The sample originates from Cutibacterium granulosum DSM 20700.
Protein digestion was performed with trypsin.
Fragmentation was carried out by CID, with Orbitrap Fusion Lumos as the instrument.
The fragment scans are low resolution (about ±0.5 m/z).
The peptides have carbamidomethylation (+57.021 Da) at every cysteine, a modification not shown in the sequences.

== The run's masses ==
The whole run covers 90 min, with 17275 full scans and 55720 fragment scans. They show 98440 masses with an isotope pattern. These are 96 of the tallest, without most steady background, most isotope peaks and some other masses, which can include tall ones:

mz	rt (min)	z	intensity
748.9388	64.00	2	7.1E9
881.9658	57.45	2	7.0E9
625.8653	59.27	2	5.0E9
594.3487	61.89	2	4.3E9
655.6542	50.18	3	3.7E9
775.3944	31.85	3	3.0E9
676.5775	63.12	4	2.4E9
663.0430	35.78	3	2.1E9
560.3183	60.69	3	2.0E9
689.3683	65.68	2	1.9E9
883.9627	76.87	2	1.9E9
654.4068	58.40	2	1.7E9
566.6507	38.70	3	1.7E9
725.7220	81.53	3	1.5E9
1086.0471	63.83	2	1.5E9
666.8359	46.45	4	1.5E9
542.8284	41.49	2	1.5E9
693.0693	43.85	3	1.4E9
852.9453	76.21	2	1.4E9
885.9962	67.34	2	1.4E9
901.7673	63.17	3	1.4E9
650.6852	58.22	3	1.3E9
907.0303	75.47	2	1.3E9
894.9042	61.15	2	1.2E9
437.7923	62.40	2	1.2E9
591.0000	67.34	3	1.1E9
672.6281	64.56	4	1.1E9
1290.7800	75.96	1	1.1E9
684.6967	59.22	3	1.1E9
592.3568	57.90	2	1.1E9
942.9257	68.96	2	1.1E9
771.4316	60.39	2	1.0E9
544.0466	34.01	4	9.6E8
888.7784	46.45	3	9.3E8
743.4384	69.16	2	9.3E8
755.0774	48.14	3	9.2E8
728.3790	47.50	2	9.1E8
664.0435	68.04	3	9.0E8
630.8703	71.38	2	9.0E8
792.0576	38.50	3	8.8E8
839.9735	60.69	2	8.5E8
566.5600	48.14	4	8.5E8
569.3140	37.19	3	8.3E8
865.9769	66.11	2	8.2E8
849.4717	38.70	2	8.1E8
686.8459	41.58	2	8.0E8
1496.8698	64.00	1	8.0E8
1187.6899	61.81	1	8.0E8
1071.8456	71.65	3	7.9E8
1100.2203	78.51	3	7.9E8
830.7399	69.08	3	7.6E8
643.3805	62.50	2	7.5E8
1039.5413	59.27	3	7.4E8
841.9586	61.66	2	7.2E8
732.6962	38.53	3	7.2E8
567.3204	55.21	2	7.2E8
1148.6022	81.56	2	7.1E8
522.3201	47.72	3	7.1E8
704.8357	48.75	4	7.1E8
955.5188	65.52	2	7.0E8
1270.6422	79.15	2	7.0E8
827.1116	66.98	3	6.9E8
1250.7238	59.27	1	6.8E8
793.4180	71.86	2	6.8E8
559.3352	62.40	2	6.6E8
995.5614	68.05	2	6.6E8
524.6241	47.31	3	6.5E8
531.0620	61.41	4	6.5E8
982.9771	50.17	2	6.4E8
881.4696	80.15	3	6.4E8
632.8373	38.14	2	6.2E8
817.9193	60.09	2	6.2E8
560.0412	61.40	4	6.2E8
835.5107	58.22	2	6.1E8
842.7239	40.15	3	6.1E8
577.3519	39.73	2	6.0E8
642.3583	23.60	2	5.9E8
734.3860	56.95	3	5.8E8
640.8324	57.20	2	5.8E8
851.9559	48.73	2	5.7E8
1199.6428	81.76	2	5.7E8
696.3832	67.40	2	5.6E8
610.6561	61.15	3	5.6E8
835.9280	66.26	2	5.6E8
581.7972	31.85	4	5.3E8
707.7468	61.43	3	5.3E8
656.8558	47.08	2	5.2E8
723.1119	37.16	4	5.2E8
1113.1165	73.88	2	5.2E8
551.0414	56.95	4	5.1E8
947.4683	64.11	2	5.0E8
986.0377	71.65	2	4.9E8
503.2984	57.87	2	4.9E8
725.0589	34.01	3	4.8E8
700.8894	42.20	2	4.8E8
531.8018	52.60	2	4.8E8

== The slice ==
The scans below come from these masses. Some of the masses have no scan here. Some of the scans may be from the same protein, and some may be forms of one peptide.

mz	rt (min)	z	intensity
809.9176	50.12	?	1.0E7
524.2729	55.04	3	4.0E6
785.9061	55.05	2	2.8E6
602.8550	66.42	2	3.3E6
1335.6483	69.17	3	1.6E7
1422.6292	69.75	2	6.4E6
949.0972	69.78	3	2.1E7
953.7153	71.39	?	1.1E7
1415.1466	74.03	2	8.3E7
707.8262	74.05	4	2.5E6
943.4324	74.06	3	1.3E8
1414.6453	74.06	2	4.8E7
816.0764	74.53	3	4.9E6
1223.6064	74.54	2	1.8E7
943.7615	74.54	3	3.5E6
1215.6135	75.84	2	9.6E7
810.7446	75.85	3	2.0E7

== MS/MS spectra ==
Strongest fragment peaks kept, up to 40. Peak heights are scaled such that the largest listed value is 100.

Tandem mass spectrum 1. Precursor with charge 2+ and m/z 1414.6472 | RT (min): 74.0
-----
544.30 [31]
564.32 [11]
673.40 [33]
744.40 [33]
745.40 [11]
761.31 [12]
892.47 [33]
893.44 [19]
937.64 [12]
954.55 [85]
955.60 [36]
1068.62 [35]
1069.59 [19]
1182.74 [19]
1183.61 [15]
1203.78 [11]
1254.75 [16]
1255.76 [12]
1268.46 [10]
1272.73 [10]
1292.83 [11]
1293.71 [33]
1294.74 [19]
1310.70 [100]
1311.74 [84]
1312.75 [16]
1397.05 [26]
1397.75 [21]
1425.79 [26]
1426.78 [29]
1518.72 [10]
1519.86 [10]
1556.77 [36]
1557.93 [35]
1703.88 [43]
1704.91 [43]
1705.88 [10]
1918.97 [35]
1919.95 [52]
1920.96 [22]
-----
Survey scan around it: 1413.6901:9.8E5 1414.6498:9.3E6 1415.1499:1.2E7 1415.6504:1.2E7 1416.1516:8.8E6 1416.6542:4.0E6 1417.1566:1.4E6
Fragment assignments: 544.30 is y4 | 564.32 is b5-H2O | 673.40 is y5 | 744.40 is y6 | 745.40 is y6 iso1 | 892.47 is b8-H2O | 954.55 is y8 | 955.60 is y8 iso1 | 1068.62 is y9 | 1069.59 is y9 iso1 | 1182.74 is y10 | 1183.61 is y10 iso1 | 1254.75 is b11-H2O | 1255.76 is b11-H2O iso1 | 1272.73 is b11 | 1293.71 is y11-NH3 | 1294.74 is y11-NH3 iso1 | 1310.70 is y11 | 1311.74 is y11 iso1 | 1425.79 is y12 | 1518.72 is b13 | 1519.86 is b13 iso1 | 1556.77 is y13 | 1557.93 is y13 iso1 | 1703.88 is y14 | 1704.91 is y14 iso1 | 1918.97 is y16 | 1919.95 is y16 iso1
Leading candidate: EFFGTSQLSQFMDQNNPLAEMTHR
Confidence in the match: high
Alternatives: none found

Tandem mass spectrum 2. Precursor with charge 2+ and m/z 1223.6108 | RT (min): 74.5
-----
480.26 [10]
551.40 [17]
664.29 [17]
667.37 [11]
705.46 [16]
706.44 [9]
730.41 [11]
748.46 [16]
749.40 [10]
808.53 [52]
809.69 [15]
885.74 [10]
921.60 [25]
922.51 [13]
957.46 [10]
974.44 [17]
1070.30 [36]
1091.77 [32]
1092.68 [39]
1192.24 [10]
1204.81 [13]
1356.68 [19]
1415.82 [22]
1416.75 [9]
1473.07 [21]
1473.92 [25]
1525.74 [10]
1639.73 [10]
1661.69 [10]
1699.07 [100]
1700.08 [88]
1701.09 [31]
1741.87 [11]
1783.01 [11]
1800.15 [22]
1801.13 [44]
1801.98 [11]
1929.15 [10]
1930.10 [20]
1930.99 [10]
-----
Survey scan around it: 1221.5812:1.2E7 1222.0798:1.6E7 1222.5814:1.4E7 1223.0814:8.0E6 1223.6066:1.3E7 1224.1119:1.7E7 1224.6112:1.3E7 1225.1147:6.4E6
Fragment assignments: 480.26 is y4 | 551.40 is y5 | 664.29 is y6 | 730.41 is b6-H2O | 748.46 is b6 | 749.40 is b6 iso1 | 808.53 is y8 | 809.69 is y8 iso1 | 921.60 is y9 | 922.51 is y9 iso1 | 974.44 is b8 | 1070.30 is y21²⁺ | 1091.77 is y11 | 1204.81 is y12 | 1415.82 is y14 | 1416.75 is y14 iso1 | 1473.07 is y15 | 1525.74 is b14 | 1699.07 is y17 | 1700.08 is y17 iso1 | 1783.01 is b17 | 1800.15 is y18 | 1929.15 is y19
Leading candidate: M(+15.99)CPIETPEGPNIGLIGSLASFAR
Confidence in the match: very high
Alternatives: none found

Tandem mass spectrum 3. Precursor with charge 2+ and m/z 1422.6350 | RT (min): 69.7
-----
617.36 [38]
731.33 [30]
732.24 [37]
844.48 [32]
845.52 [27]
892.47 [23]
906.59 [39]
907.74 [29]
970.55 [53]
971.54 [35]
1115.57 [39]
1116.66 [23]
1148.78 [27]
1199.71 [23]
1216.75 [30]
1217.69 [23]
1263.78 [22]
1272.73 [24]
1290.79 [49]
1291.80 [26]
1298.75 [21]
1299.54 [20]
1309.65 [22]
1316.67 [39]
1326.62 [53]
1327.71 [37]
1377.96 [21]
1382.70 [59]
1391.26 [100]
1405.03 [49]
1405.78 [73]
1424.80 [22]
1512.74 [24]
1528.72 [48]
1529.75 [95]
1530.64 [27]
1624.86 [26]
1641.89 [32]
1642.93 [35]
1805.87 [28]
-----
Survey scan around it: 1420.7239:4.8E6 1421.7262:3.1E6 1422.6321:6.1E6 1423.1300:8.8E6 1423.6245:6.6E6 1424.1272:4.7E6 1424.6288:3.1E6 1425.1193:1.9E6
Against scan 1, the neutral mass is about 15.98 Da heavier. Shared peaks include that scan's b11. Shifted by that mass: scan 1's y8 to 970.55, y11 to 1326.62.
Fragment assignments: 892.47 is b8-H2O | 970.55 is y8 | 971.54 is y8 iso1 | 1272.73 is b11 | 1309.65 is y11-NH3 | 1326.62 is y11 | 1327.71 is y11 iso1
Leading candidate: EFFGTSQLSQFMDQNNPLAEM(+15.99)THR
Confidence in the match: low
Alternatives: none found

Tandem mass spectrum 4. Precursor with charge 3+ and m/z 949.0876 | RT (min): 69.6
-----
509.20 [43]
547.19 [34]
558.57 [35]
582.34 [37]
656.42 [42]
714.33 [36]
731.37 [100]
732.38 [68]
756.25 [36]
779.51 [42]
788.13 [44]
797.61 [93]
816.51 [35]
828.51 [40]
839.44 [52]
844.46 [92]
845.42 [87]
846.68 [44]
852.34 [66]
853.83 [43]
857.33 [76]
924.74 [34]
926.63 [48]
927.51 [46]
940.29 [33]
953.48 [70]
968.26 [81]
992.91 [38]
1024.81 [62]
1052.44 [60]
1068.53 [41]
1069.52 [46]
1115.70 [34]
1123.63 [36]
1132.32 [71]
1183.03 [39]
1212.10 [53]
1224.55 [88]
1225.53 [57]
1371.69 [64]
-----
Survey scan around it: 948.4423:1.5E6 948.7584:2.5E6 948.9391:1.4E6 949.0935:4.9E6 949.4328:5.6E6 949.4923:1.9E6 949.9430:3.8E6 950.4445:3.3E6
Fragment assignments: 582.34 is b5 | 857.33 is y7 | 924.74 is y15²⁺ | 968.26 is y16²⁺ | 1024.81 is y17²⁺ | 1068.53 is y9 | 1132.32 is y19²⁺ | 1183.03 is y20²⁺
Leading candidate: EFFGTSQLSQFM(+15.99)DQN(+0.98)NPLAEMTHR
Confidence in the match: very low
Alternatives: EFFGTSQLSQFM(+15.99)DQNN(+0.98)PLAEMTHR (very low)
Localization is not certain.

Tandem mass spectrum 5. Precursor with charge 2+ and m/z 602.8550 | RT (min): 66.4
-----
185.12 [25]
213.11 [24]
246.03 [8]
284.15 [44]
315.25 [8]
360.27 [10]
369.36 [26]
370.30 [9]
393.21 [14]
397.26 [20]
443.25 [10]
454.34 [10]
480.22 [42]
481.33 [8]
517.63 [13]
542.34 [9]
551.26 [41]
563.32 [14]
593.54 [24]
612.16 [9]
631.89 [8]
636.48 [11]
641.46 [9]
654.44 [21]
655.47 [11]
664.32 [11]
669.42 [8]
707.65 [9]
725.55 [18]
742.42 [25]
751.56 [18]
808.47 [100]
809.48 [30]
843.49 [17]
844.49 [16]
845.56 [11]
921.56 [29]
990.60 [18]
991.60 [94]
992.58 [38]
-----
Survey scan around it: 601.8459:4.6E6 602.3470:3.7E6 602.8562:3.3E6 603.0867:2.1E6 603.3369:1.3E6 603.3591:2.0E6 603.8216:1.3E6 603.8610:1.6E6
Relative to scan 2, this peptide measures about 1241.51 Da lighter. Shared peaks include that scan's y4, y5, y6, y8 and y9. Shifted by that mass: scan 2's b14 to 284.15 (b3 here).
Fragment assignments: 246.03 is y2 | 284.15 is b3 | 369.36 is a4 | 393.21 is y3 | 397.26 is b4 | 454.34 is b5 | 480.22 is y4 | 481.33 is y4 iso1 | 551.26 is y5 | 636.48 is b7-H2O | 654.44 is b7 | 655.47 is b7 iso1 | 664.32 is y6 | 725.55 is b8 | 808.47 is y8 | 809.48 is y8 iso1 | 921.56 is y9
Leading candidate: IGLIGSLASFAR
Confidence in the match: very high
Alternatives: none found

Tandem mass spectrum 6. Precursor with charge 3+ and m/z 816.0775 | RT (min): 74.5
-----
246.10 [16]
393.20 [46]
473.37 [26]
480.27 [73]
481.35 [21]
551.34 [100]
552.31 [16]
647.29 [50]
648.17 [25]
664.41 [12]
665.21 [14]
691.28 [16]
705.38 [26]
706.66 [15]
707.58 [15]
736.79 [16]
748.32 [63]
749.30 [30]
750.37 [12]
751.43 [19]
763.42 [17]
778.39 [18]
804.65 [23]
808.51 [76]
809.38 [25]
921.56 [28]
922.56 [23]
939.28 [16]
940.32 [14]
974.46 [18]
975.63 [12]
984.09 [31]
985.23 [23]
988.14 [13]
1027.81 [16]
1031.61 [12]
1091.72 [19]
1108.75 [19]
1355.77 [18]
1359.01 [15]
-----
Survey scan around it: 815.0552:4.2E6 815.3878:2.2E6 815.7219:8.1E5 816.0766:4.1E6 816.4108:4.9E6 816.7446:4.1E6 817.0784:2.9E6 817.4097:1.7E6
The same neutral mass as scan 2, in a different charge state and at about the same time. The peaks in common include scan 2's b6, b8, y4, y5, y6, y8, y9 and y11.
Fragment assignments: 246.10 is y2 | 393.20 is y3 | 480.27 is y4 | 481.35 is y4 iso1 | 551.34 is y5 | 552.31 is y5 iso1 | 647.29 is b5 | 648.17 is b5 iso1 | 664.41 is y6 | 706.66 is b13²⁺ | 736.79 is y15²⁺ | 748.32 is b6 | 749.30 is b6 iso1 | 751.43 is y7 | 763.42 is b14²⁺ | 808.51 is y8 | 809.38 is y8 iso1 | 921.56 is y9 | 974.46 is b8 | 975.63 is b8 iso1 | 984.09 is b19²⁺ | 1027.81 is b20²⁺ | 1091.72 is y11 | 1355.77 is b12
Leading candidate: M(+15.99)CPIETPEGPNIGLIGSLASFAR
Confidence in the match: very high
Alternatives: none found

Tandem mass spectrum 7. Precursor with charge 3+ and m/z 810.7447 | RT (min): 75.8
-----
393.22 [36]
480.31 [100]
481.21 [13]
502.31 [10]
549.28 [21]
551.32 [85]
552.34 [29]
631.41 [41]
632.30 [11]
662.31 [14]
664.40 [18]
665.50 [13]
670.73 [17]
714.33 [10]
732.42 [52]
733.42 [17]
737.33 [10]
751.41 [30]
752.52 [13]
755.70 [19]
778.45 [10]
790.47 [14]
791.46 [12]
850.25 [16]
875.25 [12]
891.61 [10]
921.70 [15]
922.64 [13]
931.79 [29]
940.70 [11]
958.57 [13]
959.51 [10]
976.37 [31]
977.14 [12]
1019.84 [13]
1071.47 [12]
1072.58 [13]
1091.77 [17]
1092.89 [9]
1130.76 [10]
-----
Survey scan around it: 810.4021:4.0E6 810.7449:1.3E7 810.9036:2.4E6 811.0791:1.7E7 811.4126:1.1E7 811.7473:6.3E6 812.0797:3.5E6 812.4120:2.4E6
Against scan 2, the neutral mass is about 15.99 Da lighter. The peaks in common include scan 2's y4, y5, y6, y9 and y11. Moved by the same mass: scan 2's b6 to 732.42, b8 to 958.57.
Fragment assignments: 393.22 is y3 | 480.31 is y4 | 481.21 is y4 iso1 | 502.31 is b4 | 551.32 is y5 | 552.34 is y5 iso1 | 631.41 is b5 | 632.30 is b5 iso1 | 664.40 is y6 | 670.73 is b12²⁺ | 714.33 is b6-H2O | 732.42 is b6 | 733.42 is b6 iso1 | 737.33 is y15²⁺ | 751.41 is y7 | 752.52 is y7 iso1 | 755.70 is b14²⁺ | 790.47 is y8-H2O | 850.25 is y17²⁺ | 921.70 is y9 | 940.70 is b18²⁺ | 958.57 is b8 | 959.51 is b8 iso1 | 976.37 is b19²⁺ | 1019.84 is b20²⁺ | 1091.77 is y11 | 1092.89 is y11 iso1
Leading candidate: MCPIETPEGPNIGLIGSLASFAR
Confidence in the match: very high
Alternatives: none found

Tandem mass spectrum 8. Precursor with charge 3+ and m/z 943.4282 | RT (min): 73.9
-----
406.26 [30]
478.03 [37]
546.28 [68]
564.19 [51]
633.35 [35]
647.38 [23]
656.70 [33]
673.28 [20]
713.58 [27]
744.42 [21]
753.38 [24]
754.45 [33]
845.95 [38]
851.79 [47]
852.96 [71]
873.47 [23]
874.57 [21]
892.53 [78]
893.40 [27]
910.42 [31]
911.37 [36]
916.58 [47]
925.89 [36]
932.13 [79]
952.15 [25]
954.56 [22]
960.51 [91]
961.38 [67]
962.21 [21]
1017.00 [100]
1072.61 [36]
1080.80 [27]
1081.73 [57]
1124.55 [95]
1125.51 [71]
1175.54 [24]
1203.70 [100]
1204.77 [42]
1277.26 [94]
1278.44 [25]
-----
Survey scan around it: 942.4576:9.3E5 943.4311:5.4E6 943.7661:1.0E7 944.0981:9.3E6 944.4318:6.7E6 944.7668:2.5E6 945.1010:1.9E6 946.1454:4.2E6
Same neutral mass as scan 1, in a different charge state and at about the same time. Shared peaks include scan 1's y5, y6 and y8.
Fragment assignments: 406.26 is b3-H2O | 478.03 is y8²⁺ | 673.28 is y5 | 713.58 is y12²⁺ | 744.42 is y6 | 910.42 is b8 | 916.58 is y15²⁺ | 954.56 is y8 | 1080.80 is y18²⁺
Leading candidate: EFFGTSQLSQFMDQNNPLAEMTHR
Confidence in the match: high
Alternatives: none found

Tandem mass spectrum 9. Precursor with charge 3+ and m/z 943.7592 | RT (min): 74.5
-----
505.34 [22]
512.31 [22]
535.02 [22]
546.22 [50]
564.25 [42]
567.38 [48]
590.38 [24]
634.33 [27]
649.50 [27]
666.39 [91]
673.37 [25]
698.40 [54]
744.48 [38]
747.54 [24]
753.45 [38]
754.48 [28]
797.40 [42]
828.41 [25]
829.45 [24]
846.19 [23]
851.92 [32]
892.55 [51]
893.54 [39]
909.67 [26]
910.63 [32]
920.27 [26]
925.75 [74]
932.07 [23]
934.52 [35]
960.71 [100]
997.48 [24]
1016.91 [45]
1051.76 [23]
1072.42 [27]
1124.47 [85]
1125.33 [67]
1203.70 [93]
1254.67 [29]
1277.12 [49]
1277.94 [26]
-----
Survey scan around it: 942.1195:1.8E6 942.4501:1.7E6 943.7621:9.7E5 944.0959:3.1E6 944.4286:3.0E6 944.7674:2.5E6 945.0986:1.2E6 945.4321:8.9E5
Fragment assignments: 535.02 is y9²⁺ | 673.37 is y5 | 744.48 is y6 | 797.40 is b7 | 851.92 is y22³⁺ | 910.63 is b8 | 960.71 is y16²⁺ | 997.48 is b9 | 1016.91 is y17²⁺ | 1124.47 is y19²⁺ | 1203.70 is y21²⁺ | 1254.67 is b11-H2O | 1277.12 is y22²⁺
Leading candidate: EFFGTSQLSQFMDQN(+0.98)NPLAEMTHR
Confidence in the match: low
Alternatives: EFFGTSQLSQFMDQNN(+0.98)PLAEMTHR (very low); EFFGTSQLSQFMDQ(+0.98)NNPLAEMTHR (very low); EFFGTSQLSQ(+0.98)FMDQNNPLAEMTHR (very low)
Localization is not certain.

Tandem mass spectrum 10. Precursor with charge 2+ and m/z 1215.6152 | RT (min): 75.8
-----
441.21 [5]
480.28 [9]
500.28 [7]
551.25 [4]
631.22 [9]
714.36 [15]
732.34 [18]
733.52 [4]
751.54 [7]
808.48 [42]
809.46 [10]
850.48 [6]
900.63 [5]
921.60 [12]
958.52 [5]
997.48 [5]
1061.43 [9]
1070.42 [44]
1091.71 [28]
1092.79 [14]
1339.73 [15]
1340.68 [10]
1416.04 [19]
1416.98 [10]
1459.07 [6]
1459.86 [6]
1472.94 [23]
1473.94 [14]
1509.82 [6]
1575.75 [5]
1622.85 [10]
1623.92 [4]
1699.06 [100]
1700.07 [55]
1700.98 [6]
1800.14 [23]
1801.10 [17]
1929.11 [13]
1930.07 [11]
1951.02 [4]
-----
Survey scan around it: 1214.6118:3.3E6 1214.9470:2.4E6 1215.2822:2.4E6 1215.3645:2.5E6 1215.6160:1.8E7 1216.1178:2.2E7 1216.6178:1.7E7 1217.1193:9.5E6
Same neutral mass as scan 7, in a different charge state and at about the same time. The peaks in common include that scan's b5, b6, b8, y4, y5, y7, y9 and y11.
Fragment assignments: 480.28 is y4 | 551.25 is y5 | 631.22 is b5 | 714.36 is b6-H2O | 732.34 is b6 | 751.54 is y7 | 808.48 is y8 | 809.46 is y8 iso1 | 900.63 is y18²⁺ | 921.60 is y9 | 958.52 is b8 | 997.48 is b9-H2O | 1061.43 is y21-H2O²⁺ | 1070.42 is y21²⁺ | 1091.71 is y11 | 1092.79 is y11 iso1 | 1339.73 is b12 | 1340.68 is b12 iso1 | 1416.04 is y14 | 1416.98 is y14 iso1 | 1472.94 is y15 | 1473.94 is y15 iso1 | 1509.82 is b14 | 1622.85 is b15 | 1623.92 is b15 iso1 | 1699.06 is y17 | 1700.07 is y17 iso1 | 1800.14 is y18 | 1801.10 is y18 iso1 | 1929.11 is y19 | 1930.07 is y19 iso1 | 1951.02 is b19
Leading candidate: MCPIETPEGPNIGLIGSLASFAR
Confidence in the match: very high
Alternatives: none found

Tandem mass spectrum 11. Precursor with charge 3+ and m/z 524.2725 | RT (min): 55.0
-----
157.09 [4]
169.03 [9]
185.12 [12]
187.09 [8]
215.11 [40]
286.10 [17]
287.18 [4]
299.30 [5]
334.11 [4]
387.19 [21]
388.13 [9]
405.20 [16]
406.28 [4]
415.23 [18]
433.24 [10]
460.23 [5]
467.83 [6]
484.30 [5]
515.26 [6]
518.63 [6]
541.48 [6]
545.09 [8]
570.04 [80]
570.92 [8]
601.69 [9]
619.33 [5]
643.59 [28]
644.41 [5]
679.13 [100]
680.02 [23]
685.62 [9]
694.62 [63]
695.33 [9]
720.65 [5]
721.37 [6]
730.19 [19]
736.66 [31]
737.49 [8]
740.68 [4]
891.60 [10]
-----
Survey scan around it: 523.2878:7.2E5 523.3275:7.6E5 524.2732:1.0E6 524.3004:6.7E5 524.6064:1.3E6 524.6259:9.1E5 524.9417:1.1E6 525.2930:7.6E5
Fragment assignments: 157.09 is y1-H2O | 187.09 is a2 | 215.11 is b2 | 286.10 is b3 | 405.20 is a4 | 415.23 is b4-H2O | 433.24 is b4 | 467.83 is y7²⁺ | 541.48 is y8²⁺ | 570.04 is y9²⁺ | 619.33 is b6-H2O | 643.59 is y10²⁺ | 679.13 is y11²⁺ | 736.66 is y12²⁺
Leading candidate: VN(+0.98)AFGFIETPYRR
Confidence in the match: very high
Alternatives: none found

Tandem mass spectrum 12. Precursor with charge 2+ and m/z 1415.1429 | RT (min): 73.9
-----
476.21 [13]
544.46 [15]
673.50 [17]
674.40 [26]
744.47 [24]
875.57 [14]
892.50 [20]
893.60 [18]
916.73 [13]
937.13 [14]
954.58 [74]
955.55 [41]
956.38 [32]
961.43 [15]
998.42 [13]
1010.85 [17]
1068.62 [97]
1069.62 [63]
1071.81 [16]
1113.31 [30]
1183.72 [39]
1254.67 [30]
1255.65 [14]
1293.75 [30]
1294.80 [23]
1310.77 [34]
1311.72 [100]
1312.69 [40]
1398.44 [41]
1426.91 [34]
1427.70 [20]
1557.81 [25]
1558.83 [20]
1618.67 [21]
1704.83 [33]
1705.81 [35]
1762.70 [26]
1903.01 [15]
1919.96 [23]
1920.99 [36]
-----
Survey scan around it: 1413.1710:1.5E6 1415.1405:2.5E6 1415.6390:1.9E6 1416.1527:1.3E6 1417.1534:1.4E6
Compared with scan 1, the neutral mass is about 0.99 Da heavier. Shared peaks include scan 1's y4, y5, y6, y8 and y9.
Fragment assignments: 544.46 is y4 | 673.50 is y5 | 744.47 is y6 | 892.50 is b8-H2O | 954.58 is y8 | 955.55 is y8 iso1 | 1068.62 is y9 | 1069.62 is y9 iso1 | 1183.72 is y10 | 1254.67 is b11-H2O | 1293.75 is y11-H2O | 1294.80 is y11-H2O iso1 | 1311.72 is y11 | 1312.69 is y11 iso1 | 1426.91 is y12 | 1557.81 is y13 | 1558.83 is y13 iso1 | 1704.83 is y14 | 1705.81 is y14 iso1 | 1903.01 is y16-NH3 | 1919.96 is y16
Leading candidate: EFFGTSQLSQFMDQN(+0.98)NPLAEMTHR
Confidence in the match: moderate
Alternatives: EFFGTSQLSQFMDQNN(+0.98)PLAEMTHR (very low)

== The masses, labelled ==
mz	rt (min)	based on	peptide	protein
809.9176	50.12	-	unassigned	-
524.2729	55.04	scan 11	VN(+0.98)AFGFIETPYRR	rpoB
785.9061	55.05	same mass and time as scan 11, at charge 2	VN(+0.98)AFGFIETPYRR	rpoB
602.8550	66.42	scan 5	IGLIGSLASFAR	rpoB
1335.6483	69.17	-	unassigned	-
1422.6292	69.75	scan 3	EFFGTSQLSQFMDQNNPLAEM(+15.99)THR (uncertain)	rpoB, if the peptide is right
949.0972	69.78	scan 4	EFFGTSQLSQFM(+15.99)DQN(+0.98)NPLAEMTHR (only a guess)	rpoB, if the peptide is right
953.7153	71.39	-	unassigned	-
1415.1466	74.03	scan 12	EFFGTSQLSQFMDQN(+0.98)NPLAEMTHR (uncertain)	rpoB
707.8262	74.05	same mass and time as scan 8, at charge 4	EFFGTSQLSQFMDQNNPLAEMTHR	rpoB
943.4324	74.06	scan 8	EFFGTSQLSQFMDQNNPLAEMTHR	rpoB
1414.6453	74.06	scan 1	EFFGTSQLSQFMDQNNPLAEMTHR	rpoB
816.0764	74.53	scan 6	M(+15.99)CPIETPEGPNIGLIGSLASFAR	rpoB
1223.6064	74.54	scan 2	M(+15.99)CPIETPEGPNIGLIGSLASFAR	rpoB
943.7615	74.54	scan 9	EFFGTSQLSQFMDQN(+0.98)NPLAEMTHR (site uncertain)	rpoB
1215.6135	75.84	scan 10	MCPIETPEGPNIGLIGSLASFAR	rpoB
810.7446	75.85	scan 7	MCPIETPEGPNIGLIGSLASFAR	rpoB

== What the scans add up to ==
- Scans 1, 2, 5, 6, 7, 8, 9, 10, 11 and 12: 4 peptides of DNA-directed RNA polymerase subunit beta (rpoB, A0A9X5LVX0). These scans cover residues 415-438 and 469-504 of its 1160 residues. Scans 3 and 4 may belong here too.